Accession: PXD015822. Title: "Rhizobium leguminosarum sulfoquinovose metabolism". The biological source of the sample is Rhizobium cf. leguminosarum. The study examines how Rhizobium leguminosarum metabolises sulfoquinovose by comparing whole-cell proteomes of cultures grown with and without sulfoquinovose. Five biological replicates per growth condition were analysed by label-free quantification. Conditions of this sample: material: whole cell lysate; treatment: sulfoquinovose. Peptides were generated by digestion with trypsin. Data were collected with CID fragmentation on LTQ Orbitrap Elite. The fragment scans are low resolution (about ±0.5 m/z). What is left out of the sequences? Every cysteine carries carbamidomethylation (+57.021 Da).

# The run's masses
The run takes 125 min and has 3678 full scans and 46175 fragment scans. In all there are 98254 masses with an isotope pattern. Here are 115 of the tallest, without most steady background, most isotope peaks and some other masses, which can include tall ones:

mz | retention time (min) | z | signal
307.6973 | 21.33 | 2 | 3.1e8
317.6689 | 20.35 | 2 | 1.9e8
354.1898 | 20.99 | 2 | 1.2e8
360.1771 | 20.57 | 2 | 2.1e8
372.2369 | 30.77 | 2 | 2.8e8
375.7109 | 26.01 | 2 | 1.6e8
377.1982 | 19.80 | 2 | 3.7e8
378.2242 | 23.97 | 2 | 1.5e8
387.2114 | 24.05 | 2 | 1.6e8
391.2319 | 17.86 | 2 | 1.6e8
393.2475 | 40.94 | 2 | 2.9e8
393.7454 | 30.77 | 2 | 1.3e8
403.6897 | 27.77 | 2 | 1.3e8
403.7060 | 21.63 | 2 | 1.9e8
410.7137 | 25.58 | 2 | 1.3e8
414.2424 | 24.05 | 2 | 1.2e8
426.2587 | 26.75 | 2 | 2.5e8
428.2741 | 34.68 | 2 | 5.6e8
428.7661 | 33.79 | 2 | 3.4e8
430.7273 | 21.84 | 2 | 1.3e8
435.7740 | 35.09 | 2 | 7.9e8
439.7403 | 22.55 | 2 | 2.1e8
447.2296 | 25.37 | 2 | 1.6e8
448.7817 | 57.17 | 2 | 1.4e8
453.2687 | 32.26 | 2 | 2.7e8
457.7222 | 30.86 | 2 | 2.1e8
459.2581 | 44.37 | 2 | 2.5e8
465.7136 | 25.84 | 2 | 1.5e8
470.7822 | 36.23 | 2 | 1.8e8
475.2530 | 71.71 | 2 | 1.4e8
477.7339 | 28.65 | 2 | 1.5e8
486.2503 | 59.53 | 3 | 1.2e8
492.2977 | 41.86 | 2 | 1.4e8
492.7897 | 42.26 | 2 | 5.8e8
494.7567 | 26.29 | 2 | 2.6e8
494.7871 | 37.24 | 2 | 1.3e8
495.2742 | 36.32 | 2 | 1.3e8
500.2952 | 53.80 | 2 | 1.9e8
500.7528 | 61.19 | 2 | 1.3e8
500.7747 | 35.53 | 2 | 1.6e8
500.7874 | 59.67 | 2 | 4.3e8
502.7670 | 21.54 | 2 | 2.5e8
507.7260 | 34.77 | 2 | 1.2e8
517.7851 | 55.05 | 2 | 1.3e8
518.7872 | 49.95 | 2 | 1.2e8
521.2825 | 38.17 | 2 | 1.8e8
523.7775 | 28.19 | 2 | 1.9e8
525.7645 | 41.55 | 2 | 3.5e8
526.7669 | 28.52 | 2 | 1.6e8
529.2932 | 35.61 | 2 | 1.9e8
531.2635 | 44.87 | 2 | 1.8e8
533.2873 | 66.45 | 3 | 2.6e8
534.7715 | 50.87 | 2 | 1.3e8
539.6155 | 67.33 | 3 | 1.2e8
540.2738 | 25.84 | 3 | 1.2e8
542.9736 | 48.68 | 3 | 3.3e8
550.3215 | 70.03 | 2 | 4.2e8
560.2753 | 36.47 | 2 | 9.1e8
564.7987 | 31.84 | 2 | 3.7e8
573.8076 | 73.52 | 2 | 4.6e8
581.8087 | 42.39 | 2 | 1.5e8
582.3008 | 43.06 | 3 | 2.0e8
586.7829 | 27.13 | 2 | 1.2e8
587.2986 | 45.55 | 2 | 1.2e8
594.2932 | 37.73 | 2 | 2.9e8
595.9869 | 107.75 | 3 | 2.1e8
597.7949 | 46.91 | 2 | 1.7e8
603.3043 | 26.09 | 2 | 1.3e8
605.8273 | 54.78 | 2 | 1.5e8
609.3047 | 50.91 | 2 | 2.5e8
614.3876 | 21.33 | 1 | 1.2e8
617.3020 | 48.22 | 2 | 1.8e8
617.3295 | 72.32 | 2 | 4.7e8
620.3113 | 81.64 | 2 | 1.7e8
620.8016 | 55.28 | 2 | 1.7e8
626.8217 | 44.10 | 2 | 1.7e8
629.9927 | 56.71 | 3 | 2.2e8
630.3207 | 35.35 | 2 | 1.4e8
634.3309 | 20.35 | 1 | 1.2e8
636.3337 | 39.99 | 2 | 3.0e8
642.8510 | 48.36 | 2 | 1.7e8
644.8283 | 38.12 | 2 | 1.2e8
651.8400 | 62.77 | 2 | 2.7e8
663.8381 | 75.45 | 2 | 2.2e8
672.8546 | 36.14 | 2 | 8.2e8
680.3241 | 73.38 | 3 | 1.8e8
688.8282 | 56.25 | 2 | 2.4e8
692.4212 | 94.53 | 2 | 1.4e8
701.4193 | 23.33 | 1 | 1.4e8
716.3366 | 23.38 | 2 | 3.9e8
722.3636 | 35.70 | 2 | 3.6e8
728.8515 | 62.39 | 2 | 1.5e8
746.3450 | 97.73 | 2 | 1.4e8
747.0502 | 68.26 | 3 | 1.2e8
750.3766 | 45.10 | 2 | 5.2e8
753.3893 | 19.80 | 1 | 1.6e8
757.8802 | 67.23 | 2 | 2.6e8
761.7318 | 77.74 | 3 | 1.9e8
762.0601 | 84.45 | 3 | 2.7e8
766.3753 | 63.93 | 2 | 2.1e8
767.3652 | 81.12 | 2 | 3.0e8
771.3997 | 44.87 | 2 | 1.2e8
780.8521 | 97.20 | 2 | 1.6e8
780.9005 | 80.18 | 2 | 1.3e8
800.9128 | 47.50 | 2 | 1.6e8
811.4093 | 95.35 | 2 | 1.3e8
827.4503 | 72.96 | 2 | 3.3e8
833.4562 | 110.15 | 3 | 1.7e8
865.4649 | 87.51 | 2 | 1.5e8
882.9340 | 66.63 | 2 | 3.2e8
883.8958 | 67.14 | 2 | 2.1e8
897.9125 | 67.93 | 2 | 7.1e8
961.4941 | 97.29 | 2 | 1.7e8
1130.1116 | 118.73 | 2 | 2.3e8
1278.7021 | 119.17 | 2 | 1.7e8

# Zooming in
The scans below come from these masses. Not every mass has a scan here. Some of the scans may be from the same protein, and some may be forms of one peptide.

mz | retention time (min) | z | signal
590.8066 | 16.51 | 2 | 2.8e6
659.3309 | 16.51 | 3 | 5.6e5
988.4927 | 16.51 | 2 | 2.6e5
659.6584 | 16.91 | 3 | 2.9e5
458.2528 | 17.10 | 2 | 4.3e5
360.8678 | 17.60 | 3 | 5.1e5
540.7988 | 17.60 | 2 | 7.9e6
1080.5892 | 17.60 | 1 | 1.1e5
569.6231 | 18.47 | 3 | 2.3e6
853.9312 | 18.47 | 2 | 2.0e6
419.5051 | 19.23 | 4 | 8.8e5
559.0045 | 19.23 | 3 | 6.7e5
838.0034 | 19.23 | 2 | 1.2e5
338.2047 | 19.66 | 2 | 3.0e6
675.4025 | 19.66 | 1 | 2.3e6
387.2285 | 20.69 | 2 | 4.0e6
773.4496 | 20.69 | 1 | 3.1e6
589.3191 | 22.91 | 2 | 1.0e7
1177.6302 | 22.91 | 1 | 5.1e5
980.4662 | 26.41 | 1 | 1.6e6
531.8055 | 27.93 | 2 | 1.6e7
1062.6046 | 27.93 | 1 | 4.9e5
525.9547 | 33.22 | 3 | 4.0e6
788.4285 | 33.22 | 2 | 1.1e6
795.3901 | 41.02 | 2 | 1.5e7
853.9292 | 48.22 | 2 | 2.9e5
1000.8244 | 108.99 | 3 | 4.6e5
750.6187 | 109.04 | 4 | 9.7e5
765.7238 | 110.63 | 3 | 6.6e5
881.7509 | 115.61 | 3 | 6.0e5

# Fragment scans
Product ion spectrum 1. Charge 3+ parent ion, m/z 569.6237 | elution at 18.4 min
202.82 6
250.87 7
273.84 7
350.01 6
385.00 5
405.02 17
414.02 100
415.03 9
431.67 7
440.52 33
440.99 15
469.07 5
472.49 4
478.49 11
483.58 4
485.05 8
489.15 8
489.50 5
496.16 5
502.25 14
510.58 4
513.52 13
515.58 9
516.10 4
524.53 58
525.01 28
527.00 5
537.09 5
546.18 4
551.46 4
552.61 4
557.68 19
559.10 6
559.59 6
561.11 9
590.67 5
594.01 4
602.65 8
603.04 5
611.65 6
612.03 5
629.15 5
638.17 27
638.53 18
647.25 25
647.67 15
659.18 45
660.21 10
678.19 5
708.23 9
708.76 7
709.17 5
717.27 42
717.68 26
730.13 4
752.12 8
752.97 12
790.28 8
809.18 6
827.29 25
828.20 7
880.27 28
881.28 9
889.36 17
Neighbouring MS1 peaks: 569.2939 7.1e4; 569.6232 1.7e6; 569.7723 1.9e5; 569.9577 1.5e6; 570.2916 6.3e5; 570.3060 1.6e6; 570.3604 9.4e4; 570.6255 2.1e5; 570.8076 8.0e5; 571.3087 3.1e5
Candidate: SDAPRPQQPASSAPAAR 99%
Source protein: Translation initiation factor IF-2 (infB, A0A7Y2RAA5, Rhizobium laguerreae)
Annotation: y4 = 414.02; y5 = 485.05; y7 = 659.18; y8 = 730.13; y9 = 827.29; y12^2 = 590.67; y14^2 = 717.27; y15^2 = 752.97; y15^3 = 502.25; b2 = 202.82; b3 = 273.84; b5 = 527.00; b7 = 752.12; b8 = 880.27; b8^2 = 440.52; b9^2 = 489.15; b10^2 = 524.53; b12^2 = 611.65; b13^2 = 647.25; b10-H2O^2 = 515.58; b12-H2O^2 = 602.65; b13-H2O^2 = 638.17; y10^2 or y14^3 = 478.49; y4 iso1 = 415.03; y7 iso1 = 660.21; y9 iso1 = 828.20; b8 iso1 = 881.28

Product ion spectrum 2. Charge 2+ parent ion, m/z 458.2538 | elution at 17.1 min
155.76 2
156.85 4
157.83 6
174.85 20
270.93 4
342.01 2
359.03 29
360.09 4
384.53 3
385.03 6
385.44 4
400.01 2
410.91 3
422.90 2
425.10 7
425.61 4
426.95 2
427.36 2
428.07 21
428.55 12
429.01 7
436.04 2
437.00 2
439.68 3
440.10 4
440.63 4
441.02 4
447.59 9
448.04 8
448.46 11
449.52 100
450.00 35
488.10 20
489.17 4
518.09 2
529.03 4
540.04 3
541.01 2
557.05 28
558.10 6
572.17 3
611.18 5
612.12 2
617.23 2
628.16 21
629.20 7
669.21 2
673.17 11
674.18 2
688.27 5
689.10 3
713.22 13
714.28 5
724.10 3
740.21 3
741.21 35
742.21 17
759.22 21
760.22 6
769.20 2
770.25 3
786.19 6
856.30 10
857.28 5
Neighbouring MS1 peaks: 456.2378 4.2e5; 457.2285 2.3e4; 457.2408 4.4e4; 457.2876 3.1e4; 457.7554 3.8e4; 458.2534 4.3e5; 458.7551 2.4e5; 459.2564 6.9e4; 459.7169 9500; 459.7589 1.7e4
Candidate: RAAEEAIR 99%
Source protein: Translation initiation factor IF-2 (infB, A0A7Y2RAA5, Rhizobium laguerreae)
Annotation: y1 = 174.85; y3 = 359.03; y4 = 488.10; y5 = 617.23; y6 = 688.27; y7 = 759.22; b4 = 428.07; b5 = 557.05; b6 = 628.16; b7 = 741.21; y3-NH3 = 342.01; b5-NH3 = 540.04; b6-NH3 = 611.18; a7 = 713.22; precursor-H2O^2 = 449.52; precursor-NH3^2 = 450.00; y3 iso1 = 360.09; y4 iso1 = 489.17; b5 iso1 = 558.10; b6-NH3 iso1 = 612.12; b6 iso1 = 629.20; y7 iso1 = 760.22

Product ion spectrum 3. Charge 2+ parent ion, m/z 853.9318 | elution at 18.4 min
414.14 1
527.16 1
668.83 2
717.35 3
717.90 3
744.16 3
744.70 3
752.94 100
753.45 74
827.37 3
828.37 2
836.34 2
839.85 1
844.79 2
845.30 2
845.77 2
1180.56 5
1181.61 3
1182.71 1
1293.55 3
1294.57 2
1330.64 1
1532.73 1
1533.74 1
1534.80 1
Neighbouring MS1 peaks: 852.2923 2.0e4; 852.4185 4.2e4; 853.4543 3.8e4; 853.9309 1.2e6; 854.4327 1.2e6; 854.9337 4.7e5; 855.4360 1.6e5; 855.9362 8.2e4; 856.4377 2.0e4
Same neutral mass as scan 1, at another charge and at about the same time. Shared peaks include scan 1's b5, y4, y9, y14^2 and y15^2.
Candidate: SDAPRPQQPASSAPAAR 90%
Source protein: Translation initiation factor IF-2 (infB, A0A7Y2RAA5, Rhizobium laguerreae)
Annotation: y4 = 414.14; y9 = 827.37; y12 = 1180.56; y14^2 = 717.35; y15^2 = 752.94; b5 = 527.16; b13 = 1293.55; b16 = 1532.73; y9 iso1 = 828.37; y12 iso1 = 1181.61; b13 iso1 = 1294.57; b16 iso1 = 1533.74

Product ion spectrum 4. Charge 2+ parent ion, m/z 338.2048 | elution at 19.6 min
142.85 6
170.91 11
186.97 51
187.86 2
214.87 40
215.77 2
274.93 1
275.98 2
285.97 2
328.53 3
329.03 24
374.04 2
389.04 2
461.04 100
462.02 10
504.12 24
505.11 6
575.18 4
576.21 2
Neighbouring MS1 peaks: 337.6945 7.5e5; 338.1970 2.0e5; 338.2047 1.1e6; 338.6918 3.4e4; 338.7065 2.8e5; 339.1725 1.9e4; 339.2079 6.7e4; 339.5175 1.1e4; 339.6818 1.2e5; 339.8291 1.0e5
Candidate: TISVAGK 85%
Source protein: Translation initiation factor IF-2 (infB, A0A7Y2RAA5, Rhizobium laguerreae)
Annotation: y3 = 274.93; y5 = 461.04; b2 = 214.87; a2 = 186.97; precursor-H2O^2 = 329.03; y5 iso1 = 462.02

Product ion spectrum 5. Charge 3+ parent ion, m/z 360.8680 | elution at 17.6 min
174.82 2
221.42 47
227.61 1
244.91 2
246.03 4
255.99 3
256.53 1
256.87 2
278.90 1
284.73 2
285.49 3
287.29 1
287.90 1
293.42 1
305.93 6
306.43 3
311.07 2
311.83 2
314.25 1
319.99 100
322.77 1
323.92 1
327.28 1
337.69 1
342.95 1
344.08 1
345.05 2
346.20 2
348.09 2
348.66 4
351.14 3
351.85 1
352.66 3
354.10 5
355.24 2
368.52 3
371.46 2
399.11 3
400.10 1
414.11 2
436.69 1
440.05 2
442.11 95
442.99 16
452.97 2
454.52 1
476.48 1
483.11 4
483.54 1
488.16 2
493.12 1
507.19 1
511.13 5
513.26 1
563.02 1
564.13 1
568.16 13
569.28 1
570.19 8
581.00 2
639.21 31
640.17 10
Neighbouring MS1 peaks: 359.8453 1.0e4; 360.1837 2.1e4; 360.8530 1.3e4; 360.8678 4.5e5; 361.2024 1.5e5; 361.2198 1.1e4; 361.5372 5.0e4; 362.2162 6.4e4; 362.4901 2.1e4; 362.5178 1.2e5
Candidate: RPDAAGAPVAR 99%
Source protein: Translation initiation factor IF-2 (infB, A0A7Y2RAA5, Rhizobium laguerreae)
Annotation: y2 = 246.03; y4 = 442.11; y4^2 = 221.42; y6 = 570.19; y6^2 = 285.49; b4 = 440.05; b5 = 511.13; b5^2 = 255.99; b6 = 568.16; b7 = 639.21; b7^2 = 319.99; b8^2 = 368.52; b3-H2O = 351.14; y4 iso1 = 442.99; b6 iso1 = 569.28; b7 iso1 = 640.17

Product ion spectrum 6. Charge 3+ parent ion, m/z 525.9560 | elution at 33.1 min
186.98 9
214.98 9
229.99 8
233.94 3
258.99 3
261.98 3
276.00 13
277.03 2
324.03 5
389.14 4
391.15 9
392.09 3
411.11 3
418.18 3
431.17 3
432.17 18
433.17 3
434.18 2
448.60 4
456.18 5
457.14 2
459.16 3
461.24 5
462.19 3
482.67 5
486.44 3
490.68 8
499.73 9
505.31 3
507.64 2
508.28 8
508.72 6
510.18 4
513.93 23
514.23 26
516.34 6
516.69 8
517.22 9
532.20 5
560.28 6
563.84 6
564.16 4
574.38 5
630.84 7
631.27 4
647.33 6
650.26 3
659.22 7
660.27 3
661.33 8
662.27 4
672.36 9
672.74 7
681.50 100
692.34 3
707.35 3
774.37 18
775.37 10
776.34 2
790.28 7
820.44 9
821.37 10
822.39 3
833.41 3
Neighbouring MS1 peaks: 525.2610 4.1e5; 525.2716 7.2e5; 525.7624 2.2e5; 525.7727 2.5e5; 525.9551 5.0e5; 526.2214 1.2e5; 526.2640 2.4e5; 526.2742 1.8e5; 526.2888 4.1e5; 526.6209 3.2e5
Candidate: TLTLKPSGMSQGTVR 99%
Source protein: Translation initiation factor IF-2 (infB, A0A7Y2RAA5, Rhizobium laguerreae)
Annotation: y4 = 432.17; y5 = 560.28; y6 = 647.33; y11^2 = 574.38; y13^2 = 681.50; b2 = 214.98; y13-H2O^2 = 672.36; b10-H2O^2 = 499.73; y4 iso1 = 433.17

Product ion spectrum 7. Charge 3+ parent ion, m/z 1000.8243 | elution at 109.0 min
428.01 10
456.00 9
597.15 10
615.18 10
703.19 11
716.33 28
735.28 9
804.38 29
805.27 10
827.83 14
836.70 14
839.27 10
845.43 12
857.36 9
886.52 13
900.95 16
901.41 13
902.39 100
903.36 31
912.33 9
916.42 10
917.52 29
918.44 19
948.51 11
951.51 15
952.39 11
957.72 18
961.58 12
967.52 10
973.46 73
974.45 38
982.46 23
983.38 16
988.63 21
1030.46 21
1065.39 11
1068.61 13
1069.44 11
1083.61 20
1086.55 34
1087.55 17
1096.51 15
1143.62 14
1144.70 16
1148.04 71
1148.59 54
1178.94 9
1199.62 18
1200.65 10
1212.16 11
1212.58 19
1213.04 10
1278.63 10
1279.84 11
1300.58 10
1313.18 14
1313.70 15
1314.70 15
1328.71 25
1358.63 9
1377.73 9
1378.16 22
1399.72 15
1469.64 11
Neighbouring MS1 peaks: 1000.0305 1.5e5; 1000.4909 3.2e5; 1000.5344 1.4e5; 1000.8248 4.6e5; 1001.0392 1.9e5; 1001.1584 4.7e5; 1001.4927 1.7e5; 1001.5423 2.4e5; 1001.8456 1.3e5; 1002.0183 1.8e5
Candidate: EGQMMKPGDVIDADLAELIAGEFGHTVR with an M+1 precursor 45%; else EGQMMKPGDVIDADLAEIIAGEFGHTVR with an M+1 precursor 45%
Source protein: Translation initiation factor IF-2 (infB, A0A7Y2RAA5, Rhizobium laguerreae)
Annotation (top candidate): y6 = 716.33; y7 = 845.43; y8 = 902.39; y9 = 973.46; y10 = 1086.55; y11 = 1199.62; y12 = 1328.71; y13 = 1399.72; y22^2 = 1148.04; y23^2 = 1212.58; b16^2 = 836.70; b17^2 = 900.95; b25^2 = 1313.18; b14-H2O = 1469.64; b14-H2O^2 = 735.28; b18-H2O^2 = 948.51; b18^2 or y27^3 = 957.72; y8 iso1 = 903.36; y10 iso1 = 1087.55; y11 iso1 = 1200.65

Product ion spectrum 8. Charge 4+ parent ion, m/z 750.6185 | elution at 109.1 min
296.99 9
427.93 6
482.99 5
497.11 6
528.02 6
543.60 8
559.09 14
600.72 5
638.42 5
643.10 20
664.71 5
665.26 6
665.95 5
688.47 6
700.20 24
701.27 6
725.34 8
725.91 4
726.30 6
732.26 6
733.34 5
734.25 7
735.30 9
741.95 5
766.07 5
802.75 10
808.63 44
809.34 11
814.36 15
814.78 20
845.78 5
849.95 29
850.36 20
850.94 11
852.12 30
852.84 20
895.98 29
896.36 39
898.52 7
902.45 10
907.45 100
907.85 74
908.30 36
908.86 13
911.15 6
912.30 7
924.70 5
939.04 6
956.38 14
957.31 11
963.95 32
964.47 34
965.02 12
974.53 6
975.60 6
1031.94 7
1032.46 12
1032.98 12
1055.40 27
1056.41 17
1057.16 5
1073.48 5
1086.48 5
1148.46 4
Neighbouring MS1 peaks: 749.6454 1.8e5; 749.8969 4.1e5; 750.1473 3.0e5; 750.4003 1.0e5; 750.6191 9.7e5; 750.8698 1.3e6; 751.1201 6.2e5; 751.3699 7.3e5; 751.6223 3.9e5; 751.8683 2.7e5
Candidate: EGQMMKPGDVIDADLAELIAGEFGHTVR 50%; else EGQMMKPGDVIDADLAEIIAGEFGHTVR 50%
Source protein: Translation initiation factor IF-2 (infB, A0A7Y2RAA5, Rhizobium laguerreae)
Annotation (top candidate): y8 = 902.45; y10 = 1086.48; y15^2 = 814.78; y16^2 = 849.95; y17^2 = 907.45; y18^2 = 964.47; y18^3 = 643.10; y23^3 = 808.63; y24^3 = 852.12; y25^3 = 895.98; b9 = 974.53; b10 = 1073.48; b3-H2O = 296.99; b5-H2O = 559.09; b10-H2O = 1055.40; b14-H2O^2 = 735.30; b9-H2O or y9-NH3 = 956.38; b10-H2O iso1 = 1056.41

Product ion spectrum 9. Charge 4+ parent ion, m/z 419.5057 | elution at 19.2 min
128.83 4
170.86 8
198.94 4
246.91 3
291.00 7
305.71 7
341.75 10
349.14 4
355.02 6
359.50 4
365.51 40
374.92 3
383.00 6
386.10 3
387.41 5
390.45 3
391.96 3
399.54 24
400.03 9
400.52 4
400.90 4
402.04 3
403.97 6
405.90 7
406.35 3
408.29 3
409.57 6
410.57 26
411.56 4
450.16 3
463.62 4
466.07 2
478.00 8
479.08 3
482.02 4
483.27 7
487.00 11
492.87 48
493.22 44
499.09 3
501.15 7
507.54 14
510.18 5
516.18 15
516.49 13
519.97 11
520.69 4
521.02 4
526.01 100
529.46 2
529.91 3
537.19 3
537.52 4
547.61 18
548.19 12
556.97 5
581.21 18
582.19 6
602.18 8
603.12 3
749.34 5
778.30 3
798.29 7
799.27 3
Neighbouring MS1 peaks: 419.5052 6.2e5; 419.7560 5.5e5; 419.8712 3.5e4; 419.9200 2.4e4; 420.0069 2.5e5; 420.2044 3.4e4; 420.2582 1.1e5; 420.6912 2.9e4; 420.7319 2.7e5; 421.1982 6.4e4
Candidate: VVRPEPAKPVTTRPK 99%
Source protein: Translation initiation factor IF-2 (infB, A0A7Y2RAA5, Rhizobium laguerreae)
Annotation: y3 = 400.03; y4 = 501.15; y5 = 602.18; y7 = 798.29; y7^2 = 399.54; y8^2 = 463.62; y10^2 = 547.61; y10^3 = 365.51; y13^3 = 492.87; y14^3 = 526.01; b2 = 198.94; b3 = 355.02; b5 = 581.21; b7 = 749.34; b10^2 = 537.19; b5 iso1 = 582.19; y5 iso1 = 603.12; y7 iso1 = 799.27

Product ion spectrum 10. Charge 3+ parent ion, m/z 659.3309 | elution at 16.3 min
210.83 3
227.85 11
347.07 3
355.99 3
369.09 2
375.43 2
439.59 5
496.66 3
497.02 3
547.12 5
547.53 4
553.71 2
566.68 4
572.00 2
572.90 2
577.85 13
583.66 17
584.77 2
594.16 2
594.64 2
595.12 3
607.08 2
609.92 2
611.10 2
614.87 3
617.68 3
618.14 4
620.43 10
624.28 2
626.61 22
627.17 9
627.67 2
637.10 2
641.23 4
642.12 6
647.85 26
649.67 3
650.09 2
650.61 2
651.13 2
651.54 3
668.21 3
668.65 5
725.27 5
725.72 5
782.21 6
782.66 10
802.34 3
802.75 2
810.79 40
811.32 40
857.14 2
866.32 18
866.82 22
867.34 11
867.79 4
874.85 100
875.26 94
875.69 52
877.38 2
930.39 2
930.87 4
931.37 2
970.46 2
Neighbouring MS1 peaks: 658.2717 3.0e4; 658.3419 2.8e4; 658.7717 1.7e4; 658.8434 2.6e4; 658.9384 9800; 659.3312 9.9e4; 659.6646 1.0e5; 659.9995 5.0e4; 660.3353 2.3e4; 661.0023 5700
Candidate: VQQGNNNQTNQRPQPPR 99%
Source protein: Translation initiation factor IF-2 (infB, A0A7Y2RAA5, Rhizobium laguerreae)
Annotation: y9^2 = 547.53; y13^2 = 782.66; y14^2 = 810.79; y15^2 = 874.85; y15^3 = 583.66; y16^3 = 626.61; b6 = 641.23; y15-H2O^3 = 577.85; y16-H2O^3 = 620.43; b6-NH3 = 624.28

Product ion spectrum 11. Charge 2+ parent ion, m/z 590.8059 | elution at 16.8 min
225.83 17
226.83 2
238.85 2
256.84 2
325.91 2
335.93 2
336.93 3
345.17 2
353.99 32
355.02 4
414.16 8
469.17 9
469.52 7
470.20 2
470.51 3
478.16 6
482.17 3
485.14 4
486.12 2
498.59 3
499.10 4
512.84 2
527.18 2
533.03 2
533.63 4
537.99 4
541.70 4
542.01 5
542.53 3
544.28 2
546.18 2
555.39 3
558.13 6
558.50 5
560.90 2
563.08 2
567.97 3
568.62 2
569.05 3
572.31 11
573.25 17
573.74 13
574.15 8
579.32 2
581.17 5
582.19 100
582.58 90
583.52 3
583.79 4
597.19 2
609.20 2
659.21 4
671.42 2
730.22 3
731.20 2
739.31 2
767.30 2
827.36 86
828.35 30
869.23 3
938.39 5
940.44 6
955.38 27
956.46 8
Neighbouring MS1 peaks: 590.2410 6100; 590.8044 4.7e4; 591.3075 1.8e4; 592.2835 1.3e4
Compared with scan 3, this peptide measures about 526.25 Da lighter. Recurring here: scan 3's y4 and y9. Moved by the same mass: scan 3's b13 to 767.30 (b8 here).
Candidate: PQQPASSAPAAR 99%
Source protein: Translation initiation factor IF-2 (infB, A0A7Y2RAA5, Rhizobium laguerreae)
Annotation: y4 = 414.16; y5 = 485.14; y6 = 572.31; y7 = 659.21; y8 = 730.22; y9 = 827.36; y10 = 955.38; b2 = 225.83; b3 = 353.99; b6 = 609.20; b8 = 767.30; y10-NH3 = 938.39; y10-H2O^2 = 469.17; b3-NH3 = 336.93; precursor-H2O^2 = 582.19; precursor-NH3^2 = 582.58; b3 iso1 = 355.02; y8 iso1 = 731.20; y9 iso1 = 828.35; y10 iso1 = 956.46

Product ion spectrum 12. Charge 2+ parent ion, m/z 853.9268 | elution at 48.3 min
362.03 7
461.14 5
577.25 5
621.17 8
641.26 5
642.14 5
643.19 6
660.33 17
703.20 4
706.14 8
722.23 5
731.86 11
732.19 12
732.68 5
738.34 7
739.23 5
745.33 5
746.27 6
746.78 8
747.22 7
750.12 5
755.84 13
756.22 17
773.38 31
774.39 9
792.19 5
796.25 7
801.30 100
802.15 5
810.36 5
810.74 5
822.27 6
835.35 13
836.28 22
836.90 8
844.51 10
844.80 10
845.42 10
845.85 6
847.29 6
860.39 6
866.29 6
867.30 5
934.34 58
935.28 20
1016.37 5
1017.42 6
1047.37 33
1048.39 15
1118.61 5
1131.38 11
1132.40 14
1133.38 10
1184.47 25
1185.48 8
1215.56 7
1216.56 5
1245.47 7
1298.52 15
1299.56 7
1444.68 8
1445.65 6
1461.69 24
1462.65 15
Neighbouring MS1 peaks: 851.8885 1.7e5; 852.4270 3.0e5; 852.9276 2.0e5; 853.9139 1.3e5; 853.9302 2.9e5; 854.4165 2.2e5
Candidate: PVVLNHLSPEEMDAR 99%
Source protein: Translation initiation factor IF-2 (infB, A0A7Y2RAA5, Rhizobium laguerreae)
Annotation: y5 = 621.17; y6 = 750.12; y7 = 847.29; y8 = 934.34; y9 = 1047.37; y10 = 1184.47; y11 = 1298.52; y13^2 = 755.84; b6 = 660.33; b7 = 773.38; b8 = 860.39; b11 = 1215.56; b13 = 1461.69; y6-H2O = 732.19; y13-H2O^2 = 746.78; b6-NH3 = 643.19; b13-NH3 = 1444.68; precursor-H2O^2 = 844.80; b7 iso1 = 774.39; y8 iso1 = 935.28; y9 iso1 = 1048.39; y10 iso1 = 1185.48; b11 iso1 = 1216.56; y11 iso1 = 1299.56; b13-NH3 iso1 = 1445.65; b13 iso1 = 1462.65

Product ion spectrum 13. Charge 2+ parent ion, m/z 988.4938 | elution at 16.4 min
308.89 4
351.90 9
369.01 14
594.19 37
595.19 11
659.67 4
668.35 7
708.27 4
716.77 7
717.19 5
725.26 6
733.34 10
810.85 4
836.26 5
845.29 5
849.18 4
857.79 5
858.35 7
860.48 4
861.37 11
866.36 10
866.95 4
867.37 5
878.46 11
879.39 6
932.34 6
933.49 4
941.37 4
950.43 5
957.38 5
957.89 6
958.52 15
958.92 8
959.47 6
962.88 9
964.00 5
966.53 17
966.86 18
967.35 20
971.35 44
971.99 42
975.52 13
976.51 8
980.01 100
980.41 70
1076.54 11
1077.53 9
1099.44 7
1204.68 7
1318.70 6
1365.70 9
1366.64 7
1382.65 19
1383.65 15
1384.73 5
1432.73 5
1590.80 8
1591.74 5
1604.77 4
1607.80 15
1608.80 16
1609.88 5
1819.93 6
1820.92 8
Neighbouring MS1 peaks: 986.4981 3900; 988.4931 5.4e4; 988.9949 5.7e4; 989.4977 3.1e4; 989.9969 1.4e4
Candidate: VQQGNNNQTNQRPQPPR 90%
Source protein: Translation initiation factor IF-2 (infB, A0A7Y2RAA5, Rhizobium laguerreae)
Annotation: y3 = 369.01; y5 = 594.19; y7 = 878.46; y11^2 = 668.35; y12^2 = 725.26; y14^2 = 810.85; b12 = 1382.65; b14 = 1607.80; y6-NH3 = 733.34; y7-H2O = 860.48; y7-NH3 = 861.37; y8-NH3 = 975.52; y9-NH3 = 1076.54; y10-NH3 = 1204.68; y11-NH3 = 1318.70; y12-NH3 = 1432.73; b8-NH3 = 866.36; b9-H2O = 966.53; b9-NH3 = 967.35; b12-NH3 = 1365.70; b14-NH3 = 1590.80; precursor-NH3^2 = 980.41; y5 iso1 = 595.19; y7 iso1 = 879.39; y8-NH3 iso1 = 976.51; y9-NH3 iso1 = 1077.53; b12-NH3 iso1 = 1366.64; b12 iso1 = 1383.65; b14-NH3 iso1 = 1591.74; b14 iso1 = 1608.80

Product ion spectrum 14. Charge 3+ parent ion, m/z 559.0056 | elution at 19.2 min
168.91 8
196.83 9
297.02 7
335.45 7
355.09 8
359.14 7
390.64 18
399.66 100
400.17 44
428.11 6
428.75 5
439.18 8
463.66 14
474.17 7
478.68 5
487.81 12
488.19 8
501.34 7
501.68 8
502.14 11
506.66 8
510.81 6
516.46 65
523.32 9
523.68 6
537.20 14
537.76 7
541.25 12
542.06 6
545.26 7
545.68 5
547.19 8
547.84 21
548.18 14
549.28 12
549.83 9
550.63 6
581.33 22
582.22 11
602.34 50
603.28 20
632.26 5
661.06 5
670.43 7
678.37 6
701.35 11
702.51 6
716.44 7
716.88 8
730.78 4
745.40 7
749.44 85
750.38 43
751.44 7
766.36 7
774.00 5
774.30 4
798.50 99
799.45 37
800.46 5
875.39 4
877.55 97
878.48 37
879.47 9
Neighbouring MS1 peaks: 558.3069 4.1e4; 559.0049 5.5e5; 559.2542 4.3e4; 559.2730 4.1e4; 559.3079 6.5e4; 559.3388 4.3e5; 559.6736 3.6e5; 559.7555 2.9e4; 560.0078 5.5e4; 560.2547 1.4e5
The same neutral mass as scan 9, at another charge and at about the same time. The peaks in common include scan 9's b10^2, y3, y4, y5, y7, y7^2, y8^2 and y10^2.
Candidate: VVRPEPAKPVTTRPK 99%
Source protein: Translation initiation factor IF-2 (infB, A0A7Y2RAA5, Rhizobium laguerreae)
Annotation: y3 = 400.17; y4 = 501.34; y5 = 602.34; y6 = 701.35; y7 = 798.50; y7^2 = 399.66; y8^2 = 463.66; y10^2 = 547.84; y12^2 = 661.06; b5 = 581.33; b6 = 678.37; b7 = 749.44; b8 = 877.55; b8^2 = 439.18; b9^2 = 487.81; b10^2 = 537.20; b13^2 = 716.88; b5 iso1 = 582.22; y5 iso1 = 603.28; y6 iso1 = 702.51; b7 iso1 = 750.38; y7 iso1 = 799.45; b8 iso1 = 878.48

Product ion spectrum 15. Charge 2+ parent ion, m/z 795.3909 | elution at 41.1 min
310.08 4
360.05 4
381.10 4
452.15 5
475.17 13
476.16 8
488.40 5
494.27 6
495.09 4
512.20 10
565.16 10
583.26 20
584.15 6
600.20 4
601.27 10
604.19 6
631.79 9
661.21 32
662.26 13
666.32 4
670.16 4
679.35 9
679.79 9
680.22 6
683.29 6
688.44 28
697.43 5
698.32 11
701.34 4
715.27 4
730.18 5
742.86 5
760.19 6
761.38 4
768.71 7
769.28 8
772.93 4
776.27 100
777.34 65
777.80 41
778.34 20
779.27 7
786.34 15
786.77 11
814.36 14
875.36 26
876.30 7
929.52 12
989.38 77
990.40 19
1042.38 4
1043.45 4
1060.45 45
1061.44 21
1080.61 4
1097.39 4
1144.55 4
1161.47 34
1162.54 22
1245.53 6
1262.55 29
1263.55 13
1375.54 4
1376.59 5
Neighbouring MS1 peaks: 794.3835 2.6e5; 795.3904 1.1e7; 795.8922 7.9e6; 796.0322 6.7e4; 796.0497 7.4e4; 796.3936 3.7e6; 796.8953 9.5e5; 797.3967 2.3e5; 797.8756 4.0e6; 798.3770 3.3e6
Candidate: LTITTANVDGEDNAR 99%
Source protein: Translation initiation factor IF-2 (infB, A0A7Y2RAA5, Rhizobium laguerreae)
Annotation: y3 = 360.05; y4 = 475.17; y5 = 604.19; y6 = 661.21; y7 = 776.27; y8 = 875.36; y9 = 989.38; y10 = 1060.45; y11 = 1161.47; y12 = 1262.55; y12^2 = 631.79; y13 = 1375.54; y13^2 = 688.44; b6 = 601.27; b7 = 715.27; b8 = 814.36; b9 = 929.52; y10-H2O = 1042.38; y12-NH3 = 1245.53; y13-H2O^2 = 679.35; b3-H2O = 310.08; b5-H2O = 512.20; b6-H2O = 583.26; b7-H2O = 697.43; b7-NH3 = 698.32; precursor-H2O^2 = 786.34; b6-H2O iso1 = 584.15; y6 iso1 = 662.26; y7 iso1 = 777.34; y8 iso1 = 876.30; y9 iso1 = 990.40; y10 iso1 = 1061.44; y11 iso1 = 1162.54; y12 iso1 = 1263.55

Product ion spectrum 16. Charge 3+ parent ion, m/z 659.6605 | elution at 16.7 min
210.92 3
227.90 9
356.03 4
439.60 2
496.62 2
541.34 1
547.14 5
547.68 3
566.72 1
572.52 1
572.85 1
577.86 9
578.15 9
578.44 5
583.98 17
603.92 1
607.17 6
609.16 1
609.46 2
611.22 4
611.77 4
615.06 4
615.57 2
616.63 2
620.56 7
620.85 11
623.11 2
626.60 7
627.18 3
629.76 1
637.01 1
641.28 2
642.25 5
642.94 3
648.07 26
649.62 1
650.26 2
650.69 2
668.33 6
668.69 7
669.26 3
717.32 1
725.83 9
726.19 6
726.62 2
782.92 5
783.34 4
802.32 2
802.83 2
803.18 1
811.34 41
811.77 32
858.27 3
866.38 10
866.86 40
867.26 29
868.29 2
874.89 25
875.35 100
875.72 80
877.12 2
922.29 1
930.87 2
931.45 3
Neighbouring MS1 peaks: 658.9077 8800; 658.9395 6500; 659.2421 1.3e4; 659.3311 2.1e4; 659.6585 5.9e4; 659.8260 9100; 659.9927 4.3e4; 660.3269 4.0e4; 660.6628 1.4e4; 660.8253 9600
Candidate: VQQGNN[+0.9840]NQTNQRPQPPR 35%; else VQQGNNN[+0.9840]QTNQRPQPPR 30%; else VQQGNNNQTN[+0.9840]QRPQPPR 10%; else VQQGNNNQ[+0.9840]TNQRPQPPR 10%
Source protein: Translation initiation factor IF-2 (infB, A0A7Y2RAA5, Rhizobium laguerreae)
Annotation (top candidate): y11^2 = 668.33; y12^2 = 725.83; y13^2 = 782.92; y14^2 = 811.34; y15^2 = 875.35; y15^3 = 583.98; b2 = 227.90; b3 = 356.03; b6 = 642.25; y15-H2O^3 = 578.15; y16-H2O^3 = 620.85; b8-H2O or y15-H2O^2 = 866.38; b8-NH3 or y15-NH3^2 = 867.26

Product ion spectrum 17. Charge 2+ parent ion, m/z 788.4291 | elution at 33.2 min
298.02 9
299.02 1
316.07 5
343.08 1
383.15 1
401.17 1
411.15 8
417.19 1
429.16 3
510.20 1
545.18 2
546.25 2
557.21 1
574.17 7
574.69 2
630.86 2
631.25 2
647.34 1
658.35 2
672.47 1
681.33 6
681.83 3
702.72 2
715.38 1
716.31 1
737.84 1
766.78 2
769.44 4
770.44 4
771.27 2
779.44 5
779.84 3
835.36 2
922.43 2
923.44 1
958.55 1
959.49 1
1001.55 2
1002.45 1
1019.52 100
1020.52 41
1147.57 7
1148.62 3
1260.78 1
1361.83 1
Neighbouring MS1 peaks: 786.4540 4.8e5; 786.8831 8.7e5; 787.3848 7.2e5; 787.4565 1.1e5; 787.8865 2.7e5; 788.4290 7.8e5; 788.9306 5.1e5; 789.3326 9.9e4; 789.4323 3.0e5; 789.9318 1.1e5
The same neutral mass as scan 6, in a different charge state and at about the same time. The peaks in common include scan 6's y6, y11^2 and y13^2.
Candidate: TLTLKPSGMSQGTVR 99%
Source protein: Translation initiation factor IF-2 (infB, A0A7Y2RAA5, Rhizobium laguerreae)
Annotation: y6 = 647.34; y8 = 835.36; y9 = 922.43; y10 = 1019.52; y11 = 1147.57; y11^2 = 574.17; y13^2 = 681.33; b3 = 316.07; b4 = 429.16; b3-H2O = 298.02; b4-H2O = 411.15; a8 = 770.44; precursor-H2O^2 = 779.44; y9 iso1 = 923.44; y10 iso1 = 1020.52; y11 iso1 = 1148.62

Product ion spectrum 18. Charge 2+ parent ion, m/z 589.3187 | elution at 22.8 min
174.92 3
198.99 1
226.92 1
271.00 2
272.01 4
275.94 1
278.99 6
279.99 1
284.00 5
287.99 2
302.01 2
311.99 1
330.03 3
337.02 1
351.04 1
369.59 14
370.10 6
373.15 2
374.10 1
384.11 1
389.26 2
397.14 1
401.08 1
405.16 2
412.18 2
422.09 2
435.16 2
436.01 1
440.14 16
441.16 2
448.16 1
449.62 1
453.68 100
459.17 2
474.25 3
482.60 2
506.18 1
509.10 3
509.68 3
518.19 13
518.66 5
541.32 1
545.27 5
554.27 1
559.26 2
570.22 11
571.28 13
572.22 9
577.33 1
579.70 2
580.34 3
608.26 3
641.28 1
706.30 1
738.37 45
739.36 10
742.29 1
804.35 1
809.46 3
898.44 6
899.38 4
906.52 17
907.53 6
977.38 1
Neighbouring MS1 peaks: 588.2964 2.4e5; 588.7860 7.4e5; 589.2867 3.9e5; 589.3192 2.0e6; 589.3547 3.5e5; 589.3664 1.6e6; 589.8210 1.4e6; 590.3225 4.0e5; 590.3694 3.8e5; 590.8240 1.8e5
Candidate: AAEPAPAPVQAR 99%
Source protein: Translation initiation factor IF-2 (infB, A0A7Y2RAA5, Rhizobium laguerreae)
Annotation: y1 = 174.92; y5 = 570.22; y7 = 738.37; y7^2 = 369.59; y8 = 809.46; y9 = 906.52; y9^2 = 453.68; y10^2 = 518.19; b3 = 272.01; b5 = 440.14; b7 = 608.26; a5 = 412.18; b5 iso1 = 441.16; y7 iso1 = 739.36; y9 iso1 = 907.53

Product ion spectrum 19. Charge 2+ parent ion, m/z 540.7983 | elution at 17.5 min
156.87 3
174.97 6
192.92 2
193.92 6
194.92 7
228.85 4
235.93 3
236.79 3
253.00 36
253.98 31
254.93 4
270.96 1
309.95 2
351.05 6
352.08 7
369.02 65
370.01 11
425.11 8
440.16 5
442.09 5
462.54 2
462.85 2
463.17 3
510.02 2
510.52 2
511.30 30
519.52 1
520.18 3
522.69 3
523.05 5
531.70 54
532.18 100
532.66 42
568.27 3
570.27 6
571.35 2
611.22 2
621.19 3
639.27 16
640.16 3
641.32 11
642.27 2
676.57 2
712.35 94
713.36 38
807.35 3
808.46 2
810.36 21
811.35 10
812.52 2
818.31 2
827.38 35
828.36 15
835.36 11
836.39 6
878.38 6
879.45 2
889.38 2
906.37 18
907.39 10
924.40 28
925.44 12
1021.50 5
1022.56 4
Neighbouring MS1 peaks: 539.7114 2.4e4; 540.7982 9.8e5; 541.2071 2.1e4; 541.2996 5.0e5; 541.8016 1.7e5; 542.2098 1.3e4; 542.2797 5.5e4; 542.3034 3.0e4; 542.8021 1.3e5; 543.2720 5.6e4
Same neutral mass as scan 5, at another charge and at about the same time. Shared peaks include that scan's b4, b5, b6, b7, y4 and y6.
Candidate: RPDAAGAPVAR 99%
Source protein: Translation initiation factor IF-2 (infB, A0A7Y2RAA5, Rhizobium laguerreae)
Annotation: y1 = 174.97; y4 = 442.09; y6 = 570.27; y7 = 641.32; y8 = 712.35; y9 = 827.38; y10 = 924.40; y10^2 = 462.85; b3 = 369.02; b4 = 440.16; b5 = 511.30; b6 = 568.27; b7 = 639.27; b9 = 835.36; b10 = 906.37; y4-NH3 = 425.11; y9-NH3 = 810.36; b3-H2O = 351.05; b3-NH3 = 352.08; b7-H2O = 621.19; b9-NH3 = 818.31; b10-NH3 = 889.38; a7 = 611.22; a9 = 807.35; a10 = 878.38; precursor-H2O^2 = 532.18; b3 iso1 = 370.01; y6 iso1 = 571.35; b7 iso1 = 640.16; y7 iso1 = 642.27; y8 iso1 = 713.36; y9-NH3 iso1 = 811.35; y9 iso1 = 828.36; b9 iso1 = 836.39; y10 iso1 = 925.44

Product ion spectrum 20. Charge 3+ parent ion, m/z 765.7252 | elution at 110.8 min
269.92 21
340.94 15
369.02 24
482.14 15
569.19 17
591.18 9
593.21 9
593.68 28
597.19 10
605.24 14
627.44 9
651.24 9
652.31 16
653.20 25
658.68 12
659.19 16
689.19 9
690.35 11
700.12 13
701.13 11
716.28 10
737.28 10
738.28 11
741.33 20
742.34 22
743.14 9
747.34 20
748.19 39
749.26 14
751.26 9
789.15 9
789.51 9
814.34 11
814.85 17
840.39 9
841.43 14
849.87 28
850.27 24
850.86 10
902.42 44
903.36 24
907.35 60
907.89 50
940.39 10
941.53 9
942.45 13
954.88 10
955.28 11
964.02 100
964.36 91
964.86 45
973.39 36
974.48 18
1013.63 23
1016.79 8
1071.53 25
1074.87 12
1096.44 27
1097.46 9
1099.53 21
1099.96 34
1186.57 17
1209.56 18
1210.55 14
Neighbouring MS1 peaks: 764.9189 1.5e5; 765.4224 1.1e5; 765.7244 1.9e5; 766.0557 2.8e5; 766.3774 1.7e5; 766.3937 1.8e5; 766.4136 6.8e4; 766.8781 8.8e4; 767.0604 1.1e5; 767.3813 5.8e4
Candidate: PGDVIDADLAELIAGEFGHTVR 50%; else PGDVIDADLAEIIAGEFGHTVR 50%
Source protein: Translation initiation factor IF-2 (infB, A0A7Y2RAA5, Rhizobium laguerreae)
Annotation (top candidate): y5 = 569.19; y6 = 716.28; y8 = 902.42; y9 = 973.39; y15^2 = 814.85; y16^2 = 849.87; y17^2 = 907.35; y18^2 = 964.02; y19^2 = 1013.63; y21^2 = 1099.96; b4 = 369.02; b5 = 482.14; b6 = 597.19; b11 = 1096.44; b12 = 1209.56; b12^2 or y17^3 = 605.24; y8 iso1 = 903.36; y9 iso1 = 974.48; b11 iso1 = 1097.46; b12 iso1 = 1210.55

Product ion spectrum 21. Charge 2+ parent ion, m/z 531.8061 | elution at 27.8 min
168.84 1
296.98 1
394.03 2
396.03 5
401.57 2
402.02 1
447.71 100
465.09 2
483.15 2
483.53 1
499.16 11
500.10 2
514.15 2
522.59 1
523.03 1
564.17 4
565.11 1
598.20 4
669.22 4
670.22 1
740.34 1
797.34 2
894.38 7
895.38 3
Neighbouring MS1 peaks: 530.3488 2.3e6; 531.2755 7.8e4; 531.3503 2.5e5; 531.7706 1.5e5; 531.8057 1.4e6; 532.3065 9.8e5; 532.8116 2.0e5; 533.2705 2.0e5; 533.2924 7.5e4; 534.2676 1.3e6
Candidate: PAPGAAVPGAVR 99%
Source protein: Translation initiation factor IF-2 (infB, A0A7Y2RAA5, Rhizobium laguerreae)
Annotation: y5 = 499.16; y6 = 598.20; y7 = 669.22; y10 = 894.38; y10^2 = 447.71; y11^2 = 483.15; b5 = 394.03; b6 = 465.09; b7 = 564.17; y5 iso1 = 500.10; b7 iso1 = 565.11; y7 iso1 = 670.22; y10 iso1 = 895.38

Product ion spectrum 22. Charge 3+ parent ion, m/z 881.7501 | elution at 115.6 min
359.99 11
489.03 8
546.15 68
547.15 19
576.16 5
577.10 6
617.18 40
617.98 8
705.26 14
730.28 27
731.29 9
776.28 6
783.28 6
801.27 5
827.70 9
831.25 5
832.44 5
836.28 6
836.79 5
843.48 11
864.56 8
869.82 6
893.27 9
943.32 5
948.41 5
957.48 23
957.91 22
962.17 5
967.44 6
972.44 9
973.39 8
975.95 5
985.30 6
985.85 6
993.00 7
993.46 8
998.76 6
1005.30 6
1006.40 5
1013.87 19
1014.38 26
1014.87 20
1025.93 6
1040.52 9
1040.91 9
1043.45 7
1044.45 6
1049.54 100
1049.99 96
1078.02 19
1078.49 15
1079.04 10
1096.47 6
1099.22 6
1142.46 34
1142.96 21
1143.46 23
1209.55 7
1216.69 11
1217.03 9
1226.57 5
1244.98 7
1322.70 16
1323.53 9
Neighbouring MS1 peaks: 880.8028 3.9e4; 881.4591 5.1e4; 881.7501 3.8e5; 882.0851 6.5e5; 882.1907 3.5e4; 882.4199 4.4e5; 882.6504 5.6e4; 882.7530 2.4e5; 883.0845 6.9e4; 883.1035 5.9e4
Candidate: EGQMMKPGDVIDADLAELIAGEFGH 50%; else EGQMMKPGDVIDADLAEIIAGEFGH 50%
Source protein: Translation initiation factor IF-2 (infB, A0A7Y2RAA5, Rhizobium laguerreae)
Annotation (top candidate): y3 = 359.99; y4 = 489.03; y5 = 546.15; y6 = 617.18; y7 = 730.28; y8 = 843.48; y9 = 972.44; y10 = 1043.45; y17^2 = 893.27; b5 = 577.10; b6 = 705.26; b16^2 = 836.28; b18^2 = 957.48; b19^2 = 1014.38; b20^2 = 1049.54; b21^2 = 1078.02; b22^2 = 1142.46; b18-H2O^2 = 948.41; b20-H2O^2 = 1040.52; y5 iso1 = 547.15; y6 iso1 = 617.98; y7 iso1 = 731.29

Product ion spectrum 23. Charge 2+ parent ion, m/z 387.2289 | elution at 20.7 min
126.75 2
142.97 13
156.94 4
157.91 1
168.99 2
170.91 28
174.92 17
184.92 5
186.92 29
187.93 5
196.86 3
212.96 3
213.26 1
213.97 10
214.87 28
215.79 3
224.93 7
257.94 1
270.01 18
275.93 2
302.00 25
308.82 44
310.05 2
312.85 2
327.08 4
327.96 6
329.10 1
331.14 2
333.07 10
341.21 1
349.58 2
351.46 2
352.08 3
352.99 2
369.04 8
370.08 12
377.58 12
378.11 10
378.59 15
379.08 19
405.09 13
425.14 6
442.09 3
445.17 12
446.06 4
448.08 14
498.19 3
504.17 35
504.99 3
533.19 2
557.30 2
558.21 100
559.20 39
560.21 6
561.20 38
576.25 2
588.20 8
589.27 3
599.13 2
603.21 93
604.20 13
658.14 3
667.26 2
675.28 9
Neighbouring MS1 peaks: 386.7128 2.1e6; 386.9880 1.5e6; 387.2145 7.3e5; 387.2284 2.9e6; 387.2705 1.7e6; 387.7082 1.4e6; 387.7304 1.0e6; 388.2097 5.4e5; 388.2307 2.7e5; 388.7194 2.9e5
Candidate: AVVVETR 85%
Source protein: Translation initiation factor IF-2 (infB, A0A7Y2RAA5, Rhizobium laguerreae)
Annotation: y1 = 174.92; y2 = 275.93; y3 = 405.09; y4 = 504.17; y5 = 603.21; y5^2 = 302.00; b2 = 170.91; b3 = 270.01; b4 = 369.04; b5 = 498.19; y1-H2O = 156.94; a2 = 142.97; precursor-H2O^2 = 378.11; y4 iso1 = 504.99; y5 iso1 = 604.20

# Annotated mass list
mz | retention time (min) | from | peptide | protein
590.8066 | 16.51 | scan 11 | PQQPASSAPAAR | infB
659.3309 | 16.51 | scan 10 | VQQGNNNQTNQRPQPPR | infB
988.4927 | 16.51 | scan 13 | VQQGNNNQTNQRPQPPR | infB
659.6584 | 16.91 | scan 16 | VQQGNN[+0.9840]NQTNQRPQPPR (site uncertain) | infB
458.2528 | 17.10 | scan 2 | RAAEEAIR | infB
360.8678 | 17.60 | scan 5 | RPDAAGAPVAR | infB
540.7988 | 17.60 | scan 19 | RPDAAGAPVAR | infB
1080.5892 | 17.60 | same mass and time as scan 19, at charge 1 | RPDAAGAPVAR | infB
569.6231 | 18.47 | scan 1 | SDAPRPQQPASSAPAAR | infB
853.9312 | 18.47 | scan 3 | SDAPRPQQPASSAPAAR | infB
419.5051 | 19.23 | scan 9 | VVRPEPAKPVTTRPK | infB
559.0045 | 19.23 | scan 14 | VVRPEPAKPVTTRPK | infB
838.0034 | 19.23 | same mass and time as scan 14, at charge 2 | VVRPEPAKPVTTRPK | infB
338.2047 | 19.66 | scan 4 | TISVAGK | infB
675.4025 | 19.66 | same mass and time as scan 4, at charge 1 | TISVAGK | infB
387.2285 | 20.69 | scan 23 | AVVVETR | infB
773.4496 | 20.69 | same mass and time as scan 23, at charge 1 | AVVVETR | infB
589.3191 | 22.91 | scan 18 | AAEPAPAPVQAR | infB
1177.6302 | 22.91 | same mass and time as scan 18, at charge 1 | AAEPAPAPVQAR | infB
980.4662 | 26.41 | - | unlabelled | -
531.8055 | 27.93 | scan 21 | PAPGAAVPGAVR | infB
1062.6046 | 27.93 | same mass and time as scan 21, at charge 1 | PAPGAAVPGAVR | infB
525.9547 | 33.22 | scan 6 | TLTLKPSGMSQGTVR | infB
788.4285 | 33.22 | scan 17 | TLTLKPSGMSQGTVR | infB
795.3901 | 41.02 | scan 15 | LTITTANVDGEDNAR | infB
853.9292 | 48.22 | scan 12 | PVVLNHLSPEEMDAR | infB
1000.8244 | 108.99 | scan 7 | EGQMMKPGDVIDADLAELIAGEFGHTVR with an M+1 precursor (I or L uncertain) | infB
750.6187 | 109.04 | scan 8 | EGQMMKPGDVIDADLAELIAGEFGHTVR (I or L uncertain) | infB
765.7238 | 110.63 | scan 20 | PGDVIDADLAELIAGEFGHTVR (I or L uncertain) | infB
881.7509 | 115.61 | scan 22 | EGQMMKPGDVIDADLAELIAGEFGH (I or L uncertain) | infB

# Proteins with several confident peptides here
- Scans 1, 2, 3, 4, 5, 6, 7, 8, 9, 10, 11, 12, 13, 14, 15, 16, 17, 18, 19, 20, 21, 22 and 23: 16 peptides of Translation initiation factor IF-2 (infB, A0A7Y2RAA5, Rhizobium laguerreae). These scans cover residues 9-15, 17-31, 41-47, 71-82, 90-106, 113-127, 170-177, 199-238, 261-275, 285-299 and 358-385 of its 910 residues.